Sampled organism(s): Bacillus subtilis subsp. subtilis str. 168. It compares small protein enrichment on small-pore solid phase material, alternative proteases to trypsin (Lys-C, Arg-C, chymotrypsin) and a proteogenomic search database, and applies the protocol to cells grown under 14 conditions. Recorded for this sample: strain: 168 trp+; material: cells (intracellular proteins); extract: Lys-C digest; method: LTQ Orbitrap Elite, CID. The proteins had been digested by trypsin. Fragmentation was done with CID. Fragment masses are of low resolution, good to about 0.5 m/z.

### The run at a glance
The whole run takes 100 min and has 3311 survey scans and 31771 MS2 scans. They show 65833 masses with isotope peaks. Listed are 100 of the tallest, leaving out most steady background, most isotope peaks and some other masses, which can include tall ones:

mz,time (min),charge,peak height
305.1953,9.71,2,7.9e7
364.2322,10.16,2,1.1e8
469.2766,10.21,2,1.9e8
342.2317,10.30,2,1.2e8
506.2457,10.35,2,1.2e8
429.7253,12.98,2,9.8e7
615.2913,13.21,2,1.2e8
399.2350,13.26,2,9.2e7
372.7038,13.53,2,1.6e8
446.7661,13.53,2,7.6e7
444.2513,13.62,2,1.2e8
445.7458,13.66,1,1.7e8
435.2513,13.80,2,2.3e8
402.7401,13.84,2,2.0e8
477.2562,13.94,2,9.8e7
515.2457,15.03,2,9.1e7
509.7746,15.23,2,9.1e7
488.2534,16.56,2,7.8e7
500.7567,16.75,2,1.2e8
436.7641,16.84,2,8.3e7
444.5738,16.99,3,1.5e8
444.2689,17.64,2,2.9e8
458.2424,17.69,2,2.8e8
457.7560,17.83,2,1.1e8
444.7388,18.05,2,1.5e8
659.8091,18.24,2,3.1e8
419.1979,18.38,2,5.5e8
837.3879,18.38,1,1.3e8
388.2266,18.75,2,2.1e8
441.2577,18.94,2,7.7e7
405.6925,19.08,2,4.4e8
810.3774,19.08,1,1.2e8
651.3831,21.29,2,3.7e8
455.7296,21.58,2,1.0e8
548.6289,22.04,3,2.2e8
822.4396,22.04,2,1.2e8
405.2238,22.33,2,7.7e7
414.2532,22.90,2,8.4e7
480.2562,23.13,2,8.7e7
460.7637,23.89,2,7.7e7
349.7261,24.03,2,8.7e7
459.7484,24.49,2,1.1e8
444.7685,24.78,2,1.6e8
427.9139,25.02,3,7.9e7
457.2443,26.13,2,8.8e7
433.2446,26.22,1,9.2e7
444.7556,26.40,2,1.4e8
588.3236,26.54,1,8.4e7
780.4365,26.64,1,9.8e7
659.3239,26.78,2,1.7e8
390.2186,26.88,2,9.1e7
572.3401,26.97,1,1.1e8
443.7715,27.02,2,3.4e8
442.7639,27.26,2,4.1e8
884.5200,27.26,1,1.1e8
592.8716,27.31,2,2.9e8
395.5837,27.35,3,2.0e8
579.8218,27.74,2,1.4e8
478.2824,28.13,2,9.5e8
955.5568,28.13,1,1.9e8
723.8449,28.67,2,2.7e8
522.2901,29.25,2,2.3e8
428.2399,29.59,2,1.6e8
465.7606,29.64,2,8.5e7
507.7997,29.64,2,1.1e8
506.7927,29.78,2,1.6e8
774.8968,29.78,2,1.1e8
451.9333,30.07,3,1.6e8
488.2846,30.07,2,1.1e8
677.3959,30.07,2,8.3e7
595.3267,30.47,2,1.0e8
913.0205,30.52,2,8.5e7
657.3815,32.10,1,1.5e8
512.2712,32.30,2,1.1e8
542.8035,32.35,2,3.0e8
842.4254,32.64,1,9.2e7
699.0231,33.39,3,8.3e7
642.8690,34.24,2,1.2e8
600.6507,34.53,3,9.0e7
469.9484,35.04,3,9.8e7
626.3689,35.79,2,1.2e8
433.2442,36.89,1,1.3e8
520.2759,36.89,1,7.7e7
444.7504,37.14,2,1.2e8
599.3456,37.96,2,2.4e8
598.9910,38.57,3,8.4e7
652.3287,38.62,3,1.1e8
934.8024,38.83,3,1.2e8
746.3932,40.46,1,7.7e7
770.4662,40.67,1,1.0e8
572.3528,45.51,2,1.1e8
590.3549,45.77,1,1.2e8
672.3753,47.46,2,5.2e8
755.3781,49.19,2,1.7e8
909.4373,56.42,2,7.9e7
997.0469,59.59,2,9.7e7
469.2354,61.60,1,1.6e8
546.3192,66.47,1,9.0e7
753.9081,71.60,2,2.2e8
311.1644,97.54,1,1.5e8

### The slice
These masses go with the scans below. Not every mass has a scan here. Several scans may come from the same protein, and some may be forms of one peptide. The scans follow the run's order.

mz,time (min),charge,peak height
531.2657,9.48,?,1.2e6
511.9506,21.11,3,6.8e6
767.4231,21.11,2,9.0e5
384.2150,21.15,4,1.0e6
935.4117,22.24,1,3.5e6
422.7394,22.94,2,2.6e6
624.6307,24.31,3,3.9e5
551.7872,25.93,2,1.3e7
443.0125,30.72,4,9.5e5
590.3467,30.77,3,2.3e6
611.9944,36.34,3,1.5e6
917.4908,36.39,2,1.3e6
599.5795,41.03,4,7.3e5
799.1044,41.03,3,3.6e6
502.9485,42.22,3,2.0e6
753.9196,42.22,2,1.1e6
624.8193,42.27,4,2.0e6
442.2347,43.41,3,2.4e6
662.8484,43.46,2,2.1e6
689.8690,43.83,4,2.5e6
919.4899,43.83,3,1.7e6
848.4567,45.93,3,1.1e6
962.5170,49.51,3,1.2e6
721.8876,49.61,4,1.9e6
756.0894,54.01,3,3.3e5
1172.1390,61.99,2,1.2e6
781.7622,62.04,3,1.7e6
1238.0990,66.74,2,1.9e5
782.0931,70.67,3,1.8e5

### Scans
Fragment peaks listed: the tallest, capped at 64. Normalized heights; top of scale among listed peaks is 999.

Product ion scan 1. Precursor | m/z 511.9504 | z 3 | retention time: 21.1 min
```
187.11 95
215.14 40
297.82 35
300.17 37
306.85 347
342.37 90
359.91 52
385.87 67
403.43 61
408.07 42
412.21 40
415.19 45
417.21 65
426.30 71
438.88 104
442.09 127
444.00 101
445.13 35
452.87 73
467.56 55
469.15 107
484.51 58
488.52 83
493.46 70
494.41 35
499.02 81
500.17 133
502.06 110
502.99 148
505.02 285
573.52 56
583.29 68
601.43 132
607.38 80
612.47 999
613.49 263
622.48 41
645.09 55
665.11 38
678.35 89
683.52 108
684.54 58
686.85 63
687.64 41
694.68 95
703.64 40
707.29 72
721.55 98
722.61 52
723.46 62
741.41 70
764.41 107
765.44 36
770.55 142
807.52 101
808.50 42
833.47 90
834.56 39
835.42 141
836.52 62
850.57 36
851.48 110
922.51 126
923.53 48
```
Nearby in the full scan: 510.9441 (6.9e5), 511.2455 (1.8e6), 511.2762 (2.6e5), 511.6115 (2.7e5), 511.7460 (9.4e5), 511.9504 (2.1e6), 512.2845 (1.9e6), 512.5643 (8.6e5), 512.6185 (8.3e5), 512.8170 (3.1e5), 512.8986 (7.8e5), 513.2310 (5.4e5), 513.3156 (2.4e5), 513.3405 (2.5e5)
Assigned peaks: 612.47 -> y5, 306.85 -> y5(2+), 683.52 -> y6, 342.37 -> y6(2+), 770.55 -> y7, 385.87 -> y7(2+), 467.56 -> y8(2+), 469.15 -> y12(3+), 500.17 -> b4, 601.43 -> b5, 764.41 -> b6, 851.48 -> b7, 426.30 -> b7(2+), 922.51 -> b8, 645.09 -> b11(2+), 694.68 -> b12(2+), 833.47 -> b7-H2O, 613.49 -> y5 isotope, 684.54 -> y6 isotope, 765.44 -> b6 isotope, 834.56 -> b7-H2O isotope, 923.53 -> b8 isotope
ID: ERDVTYSAPLRVK (confidence 99%)
From: DNA-directed RNA polymerase subunit beta (rpoB, P37870)

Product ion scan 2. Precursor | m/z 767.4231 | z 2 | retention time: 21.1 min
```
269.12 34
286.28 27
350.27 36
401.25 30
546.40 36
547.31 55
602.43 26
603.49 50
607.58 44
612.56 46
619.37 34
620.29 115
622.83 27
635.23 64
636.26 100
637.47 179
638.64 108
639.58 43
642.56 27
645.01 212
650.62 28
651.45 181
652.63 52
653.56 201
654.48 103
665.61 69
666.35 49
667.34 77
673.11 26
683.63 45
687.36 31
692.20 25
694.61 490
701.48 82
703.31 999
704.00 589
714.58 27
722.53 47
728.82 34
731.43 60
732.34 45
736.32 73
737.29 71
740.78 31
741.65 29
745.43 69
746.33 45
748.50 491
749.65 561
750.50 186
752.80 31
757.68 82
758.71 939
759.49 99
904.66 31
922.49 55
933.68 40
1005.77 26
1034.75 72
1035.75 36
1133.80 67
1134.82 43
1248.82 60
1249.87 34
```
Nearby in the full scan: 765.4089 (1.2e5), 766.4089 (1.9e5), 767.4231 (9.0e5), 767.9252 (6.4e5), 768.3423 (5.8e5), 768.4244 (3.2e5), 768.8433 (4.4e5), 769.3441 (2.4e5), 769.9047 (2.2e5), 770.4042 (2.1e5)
Same neutral mass as scan 1, at another charge and at about the same time. The peaks in common include scan 1's b8, b11(2+), b12(2+) and y5.
Assigned peaks: 612.56 -> y5, 933.68 -> y8, 1133.80 -> y10, 1248.82 -> y11, 703.31 -> y12(2+), 286.28 -> b2, 401.25 -> b3, 922.49 -> b8, 645.01 -> b11(2+), 694.61 -> b12(2+), 666.35 -> y6-NH3, 269.12 -> b2-NH3, 736.32 -> a6, 758.71 -> prec-H2O(2+), 1134.82 -> y10 isotope, 1249.87 -> y11 isotope
ID: ERDVTYSAPLRVK (confidence 99%)
From: DNA-directed RNA polymerase subunit beta (rpoB, P37870)

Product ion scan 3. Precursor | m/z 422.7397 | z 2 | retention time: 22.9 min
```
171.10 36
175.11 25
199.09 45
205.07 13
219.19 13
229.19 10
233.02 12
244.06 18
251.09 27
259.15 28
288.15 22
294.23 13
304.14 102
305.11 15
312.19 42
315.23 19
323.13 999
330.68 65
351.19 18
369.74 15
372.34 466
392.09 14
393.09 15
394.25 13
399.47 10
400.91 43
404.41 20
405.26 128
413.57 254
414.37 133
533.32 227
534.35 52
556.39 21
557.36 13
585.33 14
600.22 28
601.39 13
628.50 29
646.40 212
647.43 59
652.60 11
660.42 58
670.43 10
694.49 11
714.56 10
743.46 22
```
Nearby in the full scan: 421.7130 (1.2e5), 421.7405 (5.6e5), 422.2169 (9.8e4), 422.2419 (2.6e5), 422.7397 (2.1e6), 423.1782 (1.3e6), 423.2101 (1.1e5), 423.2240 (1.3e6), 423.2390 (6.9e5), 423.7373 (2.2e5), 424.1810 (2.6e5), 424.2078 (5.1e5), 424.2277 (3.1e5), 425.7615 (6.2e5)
Assigned peaks: 175.11 -> y1, 288.15 -> y2, 533.32 -> y4, 646.40 -> y5, 743.46 -> y6, 372.34 -> y6(2+), 199.09 -> b2, 312.19 -> b3, 171.10 -> a2, 413.57 -> prec-H2O(2+), 534.35 -> y4 isotope, 647.43 -> y5 isotope
ID: TPINMIR (confidence 98%)
From: Small ribosomal subunit protein uS5 (rpsE, P21467)

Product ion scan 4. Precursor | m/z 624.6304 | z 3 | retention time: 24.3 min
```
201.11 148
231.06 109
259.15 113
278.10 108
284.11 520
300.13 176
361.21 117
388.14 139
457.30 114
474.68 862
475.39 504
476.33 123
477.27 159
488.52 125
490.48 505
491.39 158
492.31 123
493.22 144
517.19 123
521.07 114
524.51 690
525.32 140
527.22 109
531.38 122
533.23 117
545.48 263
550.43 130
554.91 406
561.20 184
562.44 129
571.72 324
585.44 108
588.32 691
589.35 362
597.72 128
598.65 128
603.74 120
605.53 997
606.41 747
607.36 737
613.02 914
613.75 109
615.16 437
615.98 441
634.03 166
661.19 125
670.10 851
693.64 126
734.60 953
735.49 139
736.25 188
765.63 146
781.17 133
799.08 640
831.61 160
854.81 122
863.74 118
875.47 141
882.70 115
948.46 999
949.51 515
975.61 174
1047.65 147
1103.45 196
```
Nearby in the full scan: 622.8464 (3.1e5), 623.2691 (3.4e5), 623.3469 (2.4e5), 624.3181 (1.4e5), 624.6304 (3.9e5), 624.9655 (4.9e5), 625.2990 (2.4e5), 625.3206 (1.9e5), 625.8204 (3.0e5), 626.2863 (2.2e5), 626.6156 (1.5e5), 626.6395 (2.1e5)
Assigned peaks: 475.39 -> y4, 588.32 -> y5, 490.48 -> y9(2+), 554.91 -> y10(2+), 605.53 -> y11(2+), 670.10 -> y12(2+), 734.60 -> y13(2+), 799.08 -> y14(2+), 533.23 -> y14(3+), 561.20 -> b10(2+), 457.30 -> y4-H2O, 259.15 -> b2-NH3, 388.14 -> b3-NH3, 517.19 -> b4-NH3, 1103.45 -> b10-H2O, 863.74 -> b15(2+) or y15-H2O(2+), 476.33 -> y4 isotope
ID: QFEEETEGGNYITARK (confidence 99%)
From: Septation ring formation regulator EzrA (ezrA, O34894)

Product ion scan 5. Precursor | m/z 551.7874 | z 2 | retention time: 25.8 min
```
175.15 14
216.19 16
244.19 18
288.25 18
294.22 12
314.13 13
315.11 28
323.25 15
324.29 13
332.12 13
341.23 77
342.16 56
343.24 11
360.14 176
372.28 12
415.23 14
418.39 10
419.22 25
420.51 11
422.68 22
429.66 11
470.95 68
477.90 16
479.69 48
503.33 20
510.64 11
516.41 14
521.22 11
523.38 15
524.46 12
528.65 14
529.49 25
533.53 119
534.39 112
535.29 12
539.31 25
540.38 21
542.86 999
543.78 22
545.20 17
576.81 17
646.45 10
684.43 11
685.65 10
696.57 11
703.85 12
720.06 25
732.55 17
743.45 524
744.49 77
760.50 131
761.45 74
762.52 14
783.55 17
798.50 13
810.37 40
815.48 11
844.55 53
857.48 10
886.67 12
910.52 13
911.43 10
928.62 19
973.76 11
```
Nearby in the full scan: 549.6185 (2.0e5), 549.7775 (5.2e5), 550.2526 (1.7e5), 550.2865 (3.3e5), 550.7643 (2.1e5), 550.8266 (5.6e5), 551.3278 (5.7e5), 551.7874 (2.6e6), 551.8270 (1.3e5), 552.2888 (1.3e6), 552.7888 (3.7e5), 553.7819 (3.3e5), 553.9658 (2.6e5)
Assigned peaks: 419.22 -> y3, 533.53 -> y4, 743.45 -> y6, 844.55 -> y7, 360.14 -> b4, 470.95 -> y8-H2O(2+), 542.86 -> prec-H2O(2+), 744.49 -> y6 isotope
ID: GSNTPINMIR (confidence 99%)
From: Small ribosomal subunit protein uS5 (rpsE, P21467)

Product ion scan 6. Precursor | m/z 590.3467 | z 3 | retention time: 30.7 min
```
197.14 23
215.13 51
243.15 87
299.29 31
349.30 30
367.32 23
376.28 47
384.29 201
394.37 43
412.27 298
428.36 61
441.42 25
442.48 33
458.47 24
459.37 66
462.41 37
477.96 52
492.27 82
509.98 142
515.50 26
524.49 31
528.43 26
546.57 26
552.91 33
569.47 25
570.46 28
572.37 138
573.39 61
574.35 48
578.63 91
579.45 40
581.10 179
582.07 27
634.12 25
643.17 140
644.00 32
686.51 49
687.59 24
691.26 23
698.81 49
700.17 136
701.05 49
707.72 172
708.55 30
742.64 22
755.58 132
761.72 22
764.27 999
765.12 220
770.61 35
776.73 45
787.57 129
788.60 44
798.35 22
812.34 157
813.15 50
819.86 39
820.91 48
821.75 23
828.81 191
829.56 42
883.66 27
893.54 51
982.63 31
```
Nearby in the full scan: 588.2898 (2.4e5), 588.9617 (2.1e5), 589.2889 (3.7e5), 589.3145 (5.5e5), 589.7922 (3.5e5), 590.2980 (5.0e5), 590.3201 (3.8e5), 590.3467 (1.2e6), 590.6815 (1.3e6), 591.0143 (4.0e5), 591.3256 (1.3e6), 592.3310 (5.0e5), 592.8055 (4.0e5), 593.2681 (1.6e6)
Assigned peaks: 686.51 -> y6, 787.57 -> y7, 394.37 -> y7(2+), 578.63 -> y10(2+), 643.17 -> y11(2+), 707.72 -> y12(2+), 764.27 -> y13(2+), 509.98 -> y13(3+), 828.81 -> y14(2+), 243.15 -> b2, 492.27 -> b8(2+), 812.34 -> b14(2+), 215.13 -> a2, 687.59 -> y6 isotope, 788.60 -> y7 isotope
ID: LELEERLVTVNRVAK (confidence 99%)
From: Small ribosomal subunit protein uS5 (rpsE, P21467)

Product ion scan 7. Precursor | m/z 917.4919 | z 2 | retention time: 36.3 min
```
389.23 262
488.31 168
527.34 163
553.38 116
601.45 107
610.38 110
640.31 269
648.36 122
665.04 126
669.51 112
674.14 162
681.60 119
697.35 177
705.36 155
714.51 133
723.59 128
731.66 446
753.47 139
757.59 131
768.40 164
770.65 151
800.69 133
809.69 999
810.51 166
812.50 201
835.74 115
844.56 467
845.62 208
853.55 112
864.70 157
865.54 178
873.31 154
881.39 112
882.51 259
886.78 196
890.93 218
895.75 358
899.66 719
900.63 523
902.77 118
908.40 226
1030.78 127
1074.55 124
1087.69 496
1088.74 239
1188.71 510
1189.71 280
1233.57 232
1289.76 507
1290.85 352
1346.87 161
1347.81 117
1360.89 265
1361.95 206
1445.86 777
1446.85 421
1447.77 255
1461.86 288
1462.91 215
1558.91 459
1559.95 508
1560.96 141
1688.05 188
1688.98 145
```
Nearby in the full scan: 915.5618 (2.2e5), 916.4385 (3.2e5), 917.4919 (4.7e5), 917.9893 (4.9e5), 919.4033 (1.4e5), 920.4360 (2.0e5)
Assigned peaks: 389.23 -> y3, 488.31 -> y4, 601.45 -> y5, 757.59 -> y6, 844.56 -> y7, 1030.78 -> y8, 1087.69 -> y9, 1188.71 -> y10, 1289.76 -> y11, 1360.89 -> y12, 1461.86 -> y13, 731.66 -> y13(2+), 1560.96 -> y14, 809.69 -> y15(2+), 1233.57 -> b12, 1445.86 -> b14, 723.59 -> b14(2+), 1558.91 -> b15, 1688.05 -> b16, 527.34 -> b6-H2O, 908.40 -> prec-H2O(2+), 845.62 -> y7 isotope, 1088.74 -> y9 isotope, 1189.71 -> y10 isotope, 1290.85 -> y11 isotope, 1361.95 -> y12 isotope, 1446.85 -> b14 isotope, 1462.91 -> y13 isotope, 1559.95 -> b15 isotope, 1688.98 -> b16 isotope
ID: SEGVTATTGWSRLVIEK (confidence 99%)
From: Glucose-6-phosphate 1-dehydrogenase (zwf, P54547)

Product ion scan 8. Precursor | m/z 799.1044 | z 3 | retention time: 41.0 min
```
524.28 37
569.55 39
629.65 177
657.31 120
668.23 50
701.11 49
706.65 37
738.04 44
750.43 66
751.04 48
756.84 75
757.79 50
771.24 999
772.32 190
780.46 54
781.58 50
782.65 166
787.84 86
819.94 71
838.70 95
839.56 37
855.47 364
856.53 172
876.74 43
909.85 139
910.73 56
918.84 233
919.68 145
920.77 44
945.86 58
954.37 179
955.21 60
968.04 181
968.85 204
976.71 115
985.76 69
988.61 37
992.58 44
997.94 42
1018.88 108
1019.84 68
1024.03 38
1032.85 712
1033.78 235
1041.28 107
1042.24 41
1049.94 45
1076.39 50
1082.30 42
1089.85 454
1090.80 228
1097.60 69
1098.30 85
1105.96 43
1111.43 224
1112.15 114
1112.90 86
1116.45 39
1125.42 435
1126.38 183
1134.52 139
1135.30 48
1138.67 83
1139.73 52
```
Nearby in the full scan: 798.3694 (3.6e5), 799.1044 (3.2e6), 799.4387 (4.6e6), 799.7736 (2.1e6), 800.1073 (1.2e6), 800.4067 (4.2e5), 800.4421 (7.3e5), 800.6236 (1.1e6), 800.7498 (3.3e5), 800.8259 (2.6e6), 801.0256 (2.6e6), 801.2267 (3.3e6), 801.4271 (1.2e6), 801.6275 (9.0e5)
Assigned peaks: 855.47 -> y8, 1138.67 -> y11, 782.65 -> y14(2+), 657.31 -> y17(3+), 988.61 -> b8, 629.65 -> b10(2+), 706.65 -> b12(2+), 771.24 -> b13(2+), 918.84 -> b16(2+), 968.04 -> b17(2+), 1032.85 -> b18(2+), 1089.85 -> b19(2+), 1125.42 -> b20(2+), 856.53 -> y8 isotope, 1139.73 -> y11 isotope
ID: ALLEIYERLRPGEPPTVENAK (confidence 99%)
From: DNA-directed RNA polymerase subunit beta (rpoB, P37870)

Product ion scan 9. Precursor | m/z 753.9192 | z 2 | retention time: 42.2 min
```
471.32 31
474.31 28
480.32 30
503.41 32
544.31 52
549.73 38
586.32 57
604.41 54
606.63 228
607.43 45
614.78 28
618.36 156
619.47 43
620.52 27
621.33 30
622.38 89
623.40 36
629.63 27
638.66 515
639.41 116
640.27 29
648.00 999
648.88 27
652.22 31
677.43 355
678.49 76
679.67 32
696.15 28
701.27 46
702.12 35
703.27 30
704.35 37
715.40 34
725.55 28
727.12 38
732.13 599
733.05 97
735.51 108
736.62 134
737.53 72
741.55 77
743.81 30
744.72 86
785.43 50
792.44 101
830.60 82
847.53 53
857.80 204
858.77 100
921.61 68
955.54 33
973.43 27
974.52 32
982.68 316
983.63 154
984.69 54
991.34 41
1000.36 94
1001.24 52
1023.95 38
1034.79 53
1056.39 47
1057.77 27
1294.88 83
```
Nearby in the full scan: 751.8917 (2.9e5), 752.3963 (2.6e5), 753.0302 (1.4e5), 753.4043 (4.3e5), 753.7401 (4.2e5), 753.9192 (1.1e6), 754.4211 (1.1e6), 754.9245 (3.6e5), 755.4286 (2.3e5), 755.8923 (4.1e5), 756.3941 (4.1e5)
Assigned peaks: 677.43 -> y6, 792.44 -> y7, 921.61 -> y8, 1294.88 -> y11, 648.00 -> y11(2+), 586.32 -> b5, 715.40 -> b6, 830.60 -> b7, 1000.36 -> b9, 1057.77 -> b10, 982.68 -> b9-H2O, 744.72 -> prec-H2O(2+), 678.49 -> y6 isotope, 983.63 -> b9-H2O isotope, 1001.24 -> b9 isotope
ID: VLPYLEN[Deamidated]GIGFRK (confidence 98%)
From: DNA-directed RNA polymerase subunit beta (rpoB, P37870)

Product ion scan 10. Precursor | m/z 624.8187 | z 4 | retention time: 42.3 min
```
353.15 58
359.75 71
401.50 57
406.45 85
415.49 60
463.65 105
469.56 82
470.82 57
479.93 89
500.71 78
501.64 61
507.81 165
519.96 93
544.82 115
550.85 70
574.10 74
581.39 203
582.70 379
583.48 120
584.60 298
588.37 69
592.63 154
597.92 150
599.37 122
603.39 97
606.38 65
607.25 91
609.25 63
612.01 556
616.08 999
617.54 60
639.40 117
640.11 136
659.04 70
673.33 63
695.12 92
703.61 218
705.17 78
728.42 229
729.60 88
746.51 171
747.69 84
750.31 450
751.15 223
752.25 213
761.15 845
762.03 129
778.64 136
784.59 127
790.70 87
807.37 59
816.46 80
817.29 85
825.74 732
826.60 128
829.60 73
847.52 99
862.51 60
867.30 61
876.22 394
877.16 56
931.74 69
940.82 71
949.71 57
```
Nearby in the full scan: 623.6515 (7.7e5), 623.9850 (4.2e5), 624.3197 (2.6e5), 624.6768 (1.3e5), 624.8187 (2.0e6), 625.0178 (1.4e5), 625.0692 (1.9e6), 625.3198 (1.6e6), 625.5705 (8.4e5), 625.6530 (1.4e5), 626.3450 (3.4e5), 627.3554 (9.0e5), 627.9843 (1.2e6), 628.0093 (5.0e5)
Assigned peaks: 582.70 -> y9(2+), 639.40 -> y10(2+), 703.61 -> y11(2+), 469.56 -> y11(3+), 761.15 -> y12(2+), 507.81 -> y12(3+), 825.74 -> y13(2+), 876.22 -> y14(2+), 584.60 -> y14(3+), 949.71 -> y15(2+), 746.51 -> b6, 847.52 -> b7, 581.39 -> b5-H2O, 728.42 -> b6-H2O, 599.37 -> b5 or y5-H2O, 729.60 -> b6-H2O isotope, 747.69 -> b6 isotope
ID: EIREAFTEDQIYRIDHYLGK (confidence 99%)
From: Glucose-6-phosphate 1-dehydrogenase (zwf, P54547)

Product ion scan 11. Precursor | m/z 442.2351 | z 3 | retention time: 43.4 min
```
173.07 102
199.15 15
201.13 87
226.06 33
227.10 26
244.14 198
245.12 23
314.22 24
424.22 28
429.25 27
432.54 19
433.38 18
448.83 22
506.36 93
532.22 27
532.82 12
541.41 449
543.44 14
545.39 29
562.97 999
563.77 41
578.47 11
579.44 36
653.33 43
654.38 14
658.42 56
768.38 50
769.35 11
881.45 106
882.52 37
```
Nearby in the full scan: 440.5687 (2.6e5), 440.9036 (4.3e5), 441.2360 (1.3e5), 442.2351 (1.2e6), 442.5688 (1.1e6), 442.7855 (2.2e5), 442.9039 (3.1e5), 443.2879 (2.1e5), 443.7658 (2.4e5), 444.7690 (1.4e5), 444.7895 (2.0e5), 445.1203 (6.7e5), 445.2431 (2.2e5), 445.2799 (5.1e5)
Assigned peaks: 244.14 -> y2, 653.33 -> y5, 448.83 -> y7(2+), 562.97 -> y9(2+), 201.13 -> b2, 314.22 -> b3, 429.25 -> b4, 541.41 -> b9(2+), 226.06 -> y2-H2O, 173.07 -> a2, 506.36 -> y4 or y8(2+)
ID: SLLDSRFFDPK (confidence 99%)
From: DNA-directed RNA polymerase subunit beta (rpoB, P37870)

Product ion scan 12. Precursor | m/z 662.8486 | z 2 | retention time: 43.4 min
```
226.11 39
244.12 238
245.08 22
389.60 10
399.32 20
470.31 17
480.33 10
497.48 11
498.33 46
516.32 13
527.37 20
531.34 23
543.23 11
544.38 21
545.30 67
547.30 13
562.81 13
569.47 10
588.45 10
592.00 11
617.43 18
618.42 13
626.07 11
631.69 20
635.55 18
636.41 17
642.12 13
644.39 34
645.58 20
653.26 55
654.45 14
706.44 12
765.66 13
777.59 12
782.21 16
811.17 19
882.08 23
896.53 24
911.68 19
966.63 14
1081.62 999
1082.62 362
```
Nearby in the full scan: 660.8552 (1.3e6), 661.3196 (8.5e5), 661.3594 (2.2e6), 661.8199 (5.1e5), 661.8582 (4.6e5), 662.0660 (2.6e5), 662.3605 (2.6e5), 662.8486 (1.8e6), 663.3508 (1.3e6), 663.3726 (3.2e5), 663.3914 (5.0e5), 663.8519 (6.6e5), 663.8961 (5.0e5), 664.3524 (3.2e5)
Assigned peaks: 244.12 -> y2, 653.26 -> y5, 896.53 -> y7, 1081.62 -> b9, 226.11 -> y2-H2O, 498.33 -> b5-H2O, 644.39 -> a6, 1082.62 -> b9 isotope
ID: SLLDSRFFDPK (confidence 99%)
From: DNA-directed RNA polymerase subunit beta (rpoB, P37870)

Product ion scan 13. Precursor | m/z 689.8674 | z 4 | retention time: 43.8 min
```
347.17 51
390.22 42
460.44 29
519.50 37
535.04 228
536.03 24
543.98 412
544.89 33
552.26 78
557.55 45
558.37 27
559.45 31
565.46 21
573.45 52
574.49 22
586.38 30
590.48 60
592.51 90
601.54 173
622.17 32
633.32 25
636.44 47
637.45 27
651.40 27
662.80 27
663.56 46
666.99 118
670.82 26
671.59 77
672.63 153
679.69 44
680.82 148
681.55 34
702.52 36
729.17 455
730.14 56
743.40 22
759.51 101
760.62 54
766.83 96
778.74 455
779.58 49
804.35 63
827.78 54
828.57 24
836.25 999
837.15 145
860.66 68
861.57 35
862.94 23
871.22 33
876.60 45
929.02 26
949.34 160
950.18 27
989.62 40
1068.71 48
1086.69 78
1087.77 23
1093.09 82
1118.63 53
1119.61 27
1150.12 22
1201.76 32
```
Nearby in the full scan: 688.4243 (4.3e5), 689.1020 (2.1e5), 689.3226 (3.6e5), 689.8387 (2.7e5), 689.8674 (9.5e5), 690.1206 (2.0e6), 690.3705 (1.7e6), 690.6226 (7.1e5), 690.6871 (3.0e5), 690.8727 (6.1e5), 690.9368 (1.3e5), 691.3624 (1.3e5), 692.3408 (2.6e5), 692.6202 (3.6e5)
Assigned peaks: 347.17 -> y3, 460.44 -> y4, 573.45 -> y5, 702.52 -> y6, 759.51 -> y7, 860.66 -> y8, 989.62 -> y9, 1086.69 -> y10, 543.98 -> y10(2+), 1201.76 -> y11, 601.54 -> y11(2+), 672.63 -> b11(2+), 729.17 -> b12(2+), 778.74 -> b13(2+), 836.25 -> b14(2+), 949.34 -> b16(2+), 666.99 -> b17(3+), 766.83 -> b20(3+), 1068.71 -> y10-H2O, 574.49 -> y5 isotope, 760.62 -> y7 isotope, 861.57 -> y8 isotope, 1087.77 -> y10 isotope
ID: NRLFNQRLAETLVDPETGEILAEK (confidence 99%)
From: DNA-directed RNA polymerase subunit beta (rpoB, P37870)

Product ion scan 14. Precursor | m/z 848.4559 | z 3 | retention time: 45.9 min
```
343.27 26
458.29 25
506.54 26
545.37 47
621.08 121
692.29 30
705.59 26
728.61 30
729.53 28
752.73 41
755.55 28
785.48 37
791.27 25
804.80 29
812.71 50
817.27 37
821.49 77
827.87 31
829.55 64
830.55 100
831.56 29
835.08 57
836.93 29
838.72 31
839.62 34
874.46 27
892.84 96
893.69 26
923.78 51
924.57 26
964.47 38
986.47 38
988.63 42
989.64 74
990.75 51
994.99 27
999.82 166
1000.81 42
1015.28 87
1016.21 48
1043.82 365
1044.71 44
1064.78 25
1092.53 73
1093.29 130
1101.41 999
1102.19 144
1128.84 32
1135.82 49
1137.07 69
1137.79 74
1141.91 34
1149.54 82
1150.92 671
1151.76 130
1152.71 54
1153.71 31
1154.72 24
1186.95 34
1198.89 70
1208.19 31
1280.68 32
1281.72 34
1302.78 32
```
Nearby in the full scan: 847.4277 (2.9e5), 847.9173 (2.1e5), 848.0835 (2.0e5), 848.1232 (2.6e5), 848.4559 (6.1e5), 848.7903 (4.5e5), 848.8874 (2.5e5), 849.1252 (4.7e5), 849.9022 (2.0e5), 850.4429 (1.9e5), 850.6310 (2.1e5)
Assigned peaks: 343.27 -> y3, 458.29 -> y4, 1043.82 -> b17(2+), 1101.41 -> b18(2+), 1150.92 -> b19(2+)
ID: VLLEQDRNLERLQSYIDDVPK (confidence 50%)
From: Septation ring formation regulator EzrA (ezrA, O34894), if the peptide is right

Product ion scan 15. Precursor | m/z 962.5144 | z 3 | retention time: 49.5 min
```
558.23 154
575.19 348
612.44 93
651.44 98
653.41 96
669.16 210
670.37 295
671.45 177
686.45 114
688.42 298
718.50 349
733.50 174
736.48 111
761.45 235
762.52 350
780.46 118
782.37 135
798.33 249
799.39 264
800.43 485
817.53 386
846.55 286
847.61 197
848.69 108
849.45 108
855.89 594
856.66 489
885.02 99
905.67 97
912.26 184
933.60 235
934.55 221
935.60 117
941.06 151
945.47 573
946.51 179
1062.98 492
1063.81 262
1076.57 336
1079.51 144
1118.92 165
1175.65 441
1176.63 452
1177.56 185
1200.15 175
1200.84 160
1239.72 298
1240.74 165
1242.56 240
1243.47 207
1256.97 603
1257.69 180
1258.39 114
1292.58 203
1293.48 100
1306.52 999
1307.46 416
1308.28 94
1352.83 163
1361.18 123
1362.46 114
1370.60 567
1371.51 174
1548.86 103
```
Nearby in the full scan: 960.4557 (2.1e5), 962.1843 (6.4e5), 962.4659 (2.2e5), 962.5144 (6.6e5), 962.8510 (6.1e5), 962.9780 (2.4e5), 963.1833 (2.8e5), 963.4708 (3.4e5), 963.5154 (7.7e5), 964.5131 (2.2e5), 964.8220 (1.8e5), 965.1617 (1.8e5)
Assigned peaks: 905.67 -> y7, 855.89 -> y15(2+), 1062.98 -> y19(2+), 761.45 -> b6, 933.60 -> b8, 1175.65 -> b10, 885.02 -> b16(2+), 1118.92 -> b20(2+), 1200.15 -> b21(2+), 1256.97 -> b22(2+), 1306.52 -> b23(2+), 1370.60 -> b24(2+), 800.43 -> b21(3+) or b7-H2O
ID: VFNREDGDELPPGVNQ[Deamidated]LVRVYIVQK (confidence 55%); else VFNREDGDELPPGVN[Deamidated]QLVRVYIVQK (confidence 35%)
From: DNA-directed RNA polymerase subunit beta (rpoB, P37870)

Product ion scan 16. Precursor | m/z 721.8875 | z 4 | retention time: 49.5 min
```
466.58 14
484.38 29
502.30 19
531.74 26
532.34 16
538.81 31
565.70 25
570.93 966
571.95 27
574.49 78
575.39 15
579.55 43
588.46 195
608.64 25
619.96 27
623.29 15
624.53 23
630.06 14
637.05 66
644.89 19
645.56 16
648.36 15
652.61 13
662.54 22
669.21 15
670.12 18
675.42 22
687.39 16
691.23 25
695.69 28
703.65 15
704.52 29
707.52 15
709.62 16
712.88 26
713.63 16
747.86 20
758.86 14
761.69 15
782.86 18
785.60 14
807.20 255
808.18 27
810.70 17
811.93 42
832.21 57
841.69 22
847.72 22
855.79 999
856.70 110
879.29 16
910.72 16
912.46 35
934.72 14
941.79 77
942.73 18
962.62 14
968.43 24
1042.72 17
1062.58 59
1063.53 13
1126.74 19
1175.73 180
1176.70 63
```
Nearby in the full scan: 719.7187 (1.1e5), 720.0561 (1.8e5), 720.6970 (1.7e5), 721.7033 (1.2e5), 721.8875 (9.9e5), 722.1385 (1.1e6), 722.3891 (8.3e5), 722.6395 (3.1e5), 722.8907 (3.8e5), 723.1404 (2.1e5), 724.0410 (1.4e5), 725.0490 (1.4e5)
Assigned peaks: 807.20 -> y14(2+), 855.79 -> y15(2+), 570.93 -> y15(3+), 531.74 -> b9(2+), 588.46 -> b10(2+), 637.05 -> b11(2+), 1175.73 -> b10 or y21-H2O(2+)
ID: VFNREDGDELPPGVNQLVRVYIVQK (confidence 90%)
From: DNA-directed RNA polymerase subunit beta (rpoB, P37870)

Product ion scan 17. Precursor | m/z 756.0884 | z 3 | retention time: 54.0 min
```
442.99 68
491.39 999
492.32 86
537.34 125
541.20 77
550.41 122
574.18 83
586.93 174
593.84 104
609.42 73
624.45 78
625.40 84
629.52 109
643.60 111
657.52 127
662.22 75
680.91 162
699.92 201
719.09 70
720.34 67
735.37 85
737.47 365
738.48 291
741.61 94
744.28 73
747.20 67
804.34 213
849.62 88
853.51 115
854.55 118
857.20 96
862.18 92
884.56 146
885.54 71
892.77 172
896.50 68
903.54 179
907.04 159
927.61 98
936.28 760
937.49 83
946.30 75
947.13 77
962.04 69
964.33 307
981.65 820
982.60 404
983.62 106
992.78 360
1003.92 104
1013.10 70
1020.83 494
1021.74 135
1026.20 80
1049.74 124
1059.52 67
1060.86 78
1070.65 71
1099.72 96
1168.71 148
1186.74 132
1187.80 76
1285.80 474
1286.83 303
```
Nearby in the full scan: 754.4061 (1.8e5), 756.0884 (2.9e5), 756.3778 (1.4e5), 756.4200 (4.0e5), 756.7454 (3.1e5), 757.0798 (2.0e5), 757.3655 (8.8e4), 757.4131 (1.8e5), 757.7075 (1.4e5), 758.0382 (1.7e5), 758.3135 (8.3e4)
Assigned peaks: 737.47 -> y6, 884.56 -> y7, 442.99 -> y7(2+), 981.65 -> y8, 491.39 -> y8(2+), 849.62 -> y14(2+), 964.33 -> y16(2+), 1020.83 -> y17(2+), 680.91 -> y17(3+), 1186.74 -> b10, 593.84 -> b10(2+), 1285.80 -> b11, 643.60 -> b11(2+), 903.54 -> b15(2+), 1060.86 -> b18(2+), 854.55 -> b7-H2O, 1168.71 -> b10-H2O, 885.54 -> y7 isotope, 982.60 -> y8 isotope, 1187.80 -> b10 isotope, 1286.83 -> b11 isotope
ID: LLIDNFRWAGVPFYIRTGK (confidence 99%)
From: Glucose-6-phosphate 1-dehydrogenase (zwf, P54547)

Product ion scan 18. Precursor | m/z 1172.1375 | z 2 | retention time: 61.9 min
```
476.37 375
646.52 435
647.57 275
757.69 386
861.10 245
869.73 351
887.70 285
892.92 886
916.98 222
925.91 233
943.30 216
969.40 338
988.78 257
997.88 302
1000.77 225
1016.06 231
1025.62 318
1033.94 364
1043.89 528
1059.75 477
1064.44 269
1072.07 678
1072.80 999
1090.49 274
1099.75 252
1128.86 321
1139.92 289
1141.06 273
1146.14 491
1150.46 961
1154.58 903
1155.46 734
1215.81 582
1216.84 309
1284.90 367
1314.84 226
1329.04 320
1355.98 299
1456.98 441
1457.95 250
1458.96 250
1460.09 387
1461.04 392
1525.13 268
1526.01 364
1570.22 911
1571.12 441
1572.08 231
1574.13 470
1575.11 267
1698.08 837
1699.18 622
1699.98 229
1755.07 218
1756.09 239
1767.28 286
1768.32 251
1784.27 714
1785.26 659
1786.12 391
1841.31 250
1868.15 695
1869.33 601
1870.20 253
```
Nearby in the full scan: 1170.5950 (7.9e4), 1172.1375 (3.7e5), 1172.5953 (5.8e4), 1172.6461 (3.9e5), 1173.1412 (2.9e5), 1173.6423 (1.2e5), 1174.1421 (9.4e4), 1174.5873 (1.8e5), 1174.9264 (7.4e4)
Assigned peaks: 476.37 -> y4, 646.52 -> y6, 887.70 -> y8, 988.78 -> y9, 1059.75 -> y10, 1215.81 -> y11, 1329.04 -> y12, 1460.09 -> y13, 1574.13 -> y14, 1784.27 -> y16, 892.92 -> y16(2+), 943.30 -> y17(2+), 1043.89 -> y19(2+), 1284.90 -> b12, 1355.98 -> b13, 1456.98 -> b14, 1570.22 -> b15, 1698.08 -> b16, 1755.07 -> b17, 1868.15 -> b18, 1767.28 -> y16-NH3, 1128.86 -> b11 or y21(2+), 1216.84 -> y11 isotope, 1457.95 -> b14 isotope, 1461.04 -> y13 isotope, 1571.12 -> b15 isotope, 1575.11 -> y14 isotope, 1699.18 -> b16 isotope, 1756.09 -> b17 isotope, 1768.32 -> y16-NH3 isotope, 1785.26 -> y16 isotope, 1869.33 -> b18 isotope
ID: SLGSNTPINMIRATLQGLSELK (confidence 99%)
From: Small ribosomal subunit protein uS5 (rpsE, P21467)

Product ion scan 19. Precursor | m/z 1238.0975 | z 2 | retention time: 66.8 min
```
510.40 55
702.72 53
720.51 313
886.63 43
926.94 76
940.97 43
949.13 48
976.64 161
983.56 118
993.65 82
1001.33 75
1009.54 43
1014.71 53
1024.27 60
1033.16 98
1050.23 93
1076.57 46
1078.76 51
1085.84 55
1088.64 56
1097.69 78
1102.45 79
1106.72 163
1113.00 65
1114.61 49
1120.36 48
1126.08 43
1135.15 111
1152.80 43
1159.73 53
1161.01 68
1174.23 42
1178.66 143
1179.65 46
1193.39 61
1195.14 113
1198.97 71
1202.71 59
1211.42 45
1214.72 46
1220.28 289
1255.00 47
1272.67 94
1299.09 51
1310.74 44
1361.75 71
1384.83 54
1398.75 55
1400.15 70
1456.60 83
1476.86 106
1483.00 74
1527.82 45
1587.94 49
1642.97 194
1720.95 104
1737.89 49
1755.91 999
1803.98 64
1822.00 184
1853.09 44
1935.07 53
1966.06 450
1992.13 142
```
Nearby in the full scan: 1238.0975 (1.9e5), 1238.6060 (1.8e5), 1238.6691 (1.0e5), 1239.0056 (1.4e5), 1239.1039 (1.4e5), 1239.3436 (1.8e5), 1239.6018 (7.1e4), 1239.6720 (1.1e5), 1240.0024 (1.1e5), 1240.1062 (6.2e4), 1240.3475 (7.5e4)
Assigned peaks: 510.40 -> y5, 720.51 -> y7, 1214.72 -> y11, 1361.75 -> y12, 1476.86 -> y13, 1720.95 -> y15, 1822.00 -> y16, 1935.07 -> y17, 1992.13 -> y18, 1088.64 -> y20(2+), 1114.61 -> b11, 1398.75 -> b13, 1527.82 -> b14, 1642.97 -> b15, 1755.91 -> b16, 1853.09 -> b17, 1966.06 -> b18, 983.56 -> b18(2+), 1033.16 -> b19(2+), 1106.72 -> b20(2+), 1135.15 -> b21(2+), 1178.66 -> b22(2+), 1587.94 -> y14-H2O, 1803.98 -> y16-H2O, 1737.89 -> b16-H2O
ID: LADALGITDEDFHEDLPIVFGST (confidence 99%)
From: Uncharacterized isomerase YfhB (yfhB, O31570)

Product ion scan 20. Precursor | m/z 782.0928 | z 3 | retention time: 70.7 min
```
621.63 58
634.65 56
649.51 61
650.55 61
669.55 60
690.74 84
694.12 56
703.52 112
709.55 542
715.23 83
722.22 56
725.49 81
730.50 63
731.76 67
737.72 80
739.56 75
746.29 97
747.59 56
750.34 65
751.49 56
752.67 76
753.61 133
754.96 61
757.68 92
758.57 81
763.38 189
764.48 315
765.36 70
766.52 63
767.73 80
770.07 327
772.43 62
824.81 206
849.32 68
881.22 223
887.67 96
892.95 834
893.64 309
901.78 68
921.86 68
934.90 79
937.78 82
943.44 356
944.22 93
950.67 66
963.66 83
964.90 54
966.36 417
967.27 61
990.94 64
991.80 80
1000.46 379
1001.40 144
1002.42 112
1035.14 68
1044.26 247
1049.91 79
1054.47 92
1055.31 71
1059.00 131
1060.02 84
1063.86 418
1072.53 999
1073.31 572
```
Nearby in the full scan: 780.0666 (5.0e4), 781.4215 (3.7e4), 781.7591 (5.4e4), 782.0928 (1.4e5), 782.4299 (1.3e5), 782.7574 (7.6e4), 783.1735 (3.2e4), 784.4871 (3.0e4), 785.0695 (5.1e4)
Assigned peaks: 887.67 -> y8, 730.50 -> y13(2+), 892.95 -> y16(2+), 943.44 -> y17(2+), 1000.46 -> y18(2+), 1044.26 -> y19(2+), 1072.53 -> y20(2+)
ID: SLGSNTPIN[Deamidated]MIRATLQGLSELK (confidence 45%); else SLGSNTPINMIRATLQ[Deamidated]GLSELK (confidence 10%); else SLGSN[Deamidated]TPINMIRATLQGLSELK (confidence 5%)
From: Small ribosomal subunit protein uS5 (rpsE, P21467), if the peptide is right

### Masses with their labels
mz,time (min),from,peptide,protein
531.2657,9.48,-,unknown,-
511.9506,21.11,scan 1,ERDVTYSAPLRVK,rpoB
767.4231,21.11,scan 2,ERDVTYSAPLRVK,rpoB
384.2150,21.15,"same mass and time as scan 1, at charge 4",ERDVTYSAPLRVK,rpoB
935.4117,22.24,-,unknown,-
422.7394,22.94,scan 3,TPINMIR,rpsE
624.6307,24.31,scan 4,QFEEETEGGNYITARK,ezrA
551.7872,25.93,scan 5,GSNTPINMIR,rpsE
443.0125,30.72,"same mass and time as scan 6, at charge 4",LELEERLVTVNRVAK,rpsE
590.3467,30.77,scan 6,LELEERLVTVNRVAK,rpsE
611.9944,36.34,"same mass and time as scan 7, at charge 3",SEGVTATTGWSRLVIEK,zwf
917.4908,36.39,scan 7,SEGVTATTGWSRLVIEK,zwf
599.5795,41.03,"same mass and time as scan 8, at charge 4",ALLEIYERLRPGEPPTVENAK,rpoB
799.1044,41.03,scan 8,ALLEIYERLRPGEPPTVENAK,rpoB
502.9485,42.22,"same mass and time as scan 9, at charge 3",VLPYLEN[Deamidated]GIGFRK,rpoB
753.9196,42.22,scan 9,VLPYLEN[Deamidated]GIGFRK,rpoB
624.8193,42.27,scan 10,EIREAFTEDQIYRIDHYLGK,zwf
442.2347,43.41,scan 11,SLLDSRFFDPK,rpoB
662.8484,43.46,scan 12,SLLDSRFFDPK,rpoB
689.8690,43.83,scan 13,NRLFNQRLAETLVDPETGEILAEK,rpoB
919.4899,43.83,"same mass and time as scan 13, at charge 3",NRLFNQRLAETLVDPETGEILAEK,rpoB
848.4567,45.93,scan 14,VLLEQDRNLERLQSYIDDVPK (uncertain),"ezrA, if the peptide is right"
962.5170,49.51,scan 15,VFNREDGDELPPGVNQ[Deamidated]LVRVYIVQK (site uncertain),rpoB
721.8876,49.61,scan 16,VFNREDGDELPPGVNQLVRVYIVQK,rpoB
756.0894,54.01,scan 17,LLIDNFRWAGVPFYIRTGK,zwf
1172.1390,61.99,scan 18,SLGSNTPINMIRATLQGLSELK,rpsE
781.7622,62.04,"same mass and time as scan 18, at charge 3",SLGSNTPINMIRATLQGLSELK,rpsE
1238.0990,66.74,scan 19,LADALGITDEDFHEDLPIVFGST,yfhB
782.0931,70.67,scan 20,SLGSNTPIN[Deamidated]MIRATLQGLSELK (only a guess),"rpsE, if the peptide is right"

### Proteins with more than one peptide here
- Scans 1, 2, 8, 9, 11, 12, 13, 15 and 16: 6 peptides of DNA-directed RNA polymerase subunit beta (rpoB, P37870). These scans cover residues 83-95, 232-263, 283-306, 318-330 and 892-916 of its 1193 residues.
- Scans 3, 5, 6 and 18: 4 peptides of Small ribosomal subunit protein uS5 (rpsE, P21467). These scans cover residues 9-23 and 127-148 of its 166 residues. Scan 20 may belong here too.
- Scans 7, 10 and 17: 3 peptides of Glucose-6-phosphate 1-dehydrogenase (zwf, P54547). These scans cover residues 133-149, 164-183 and 323-341 of its 489 residues.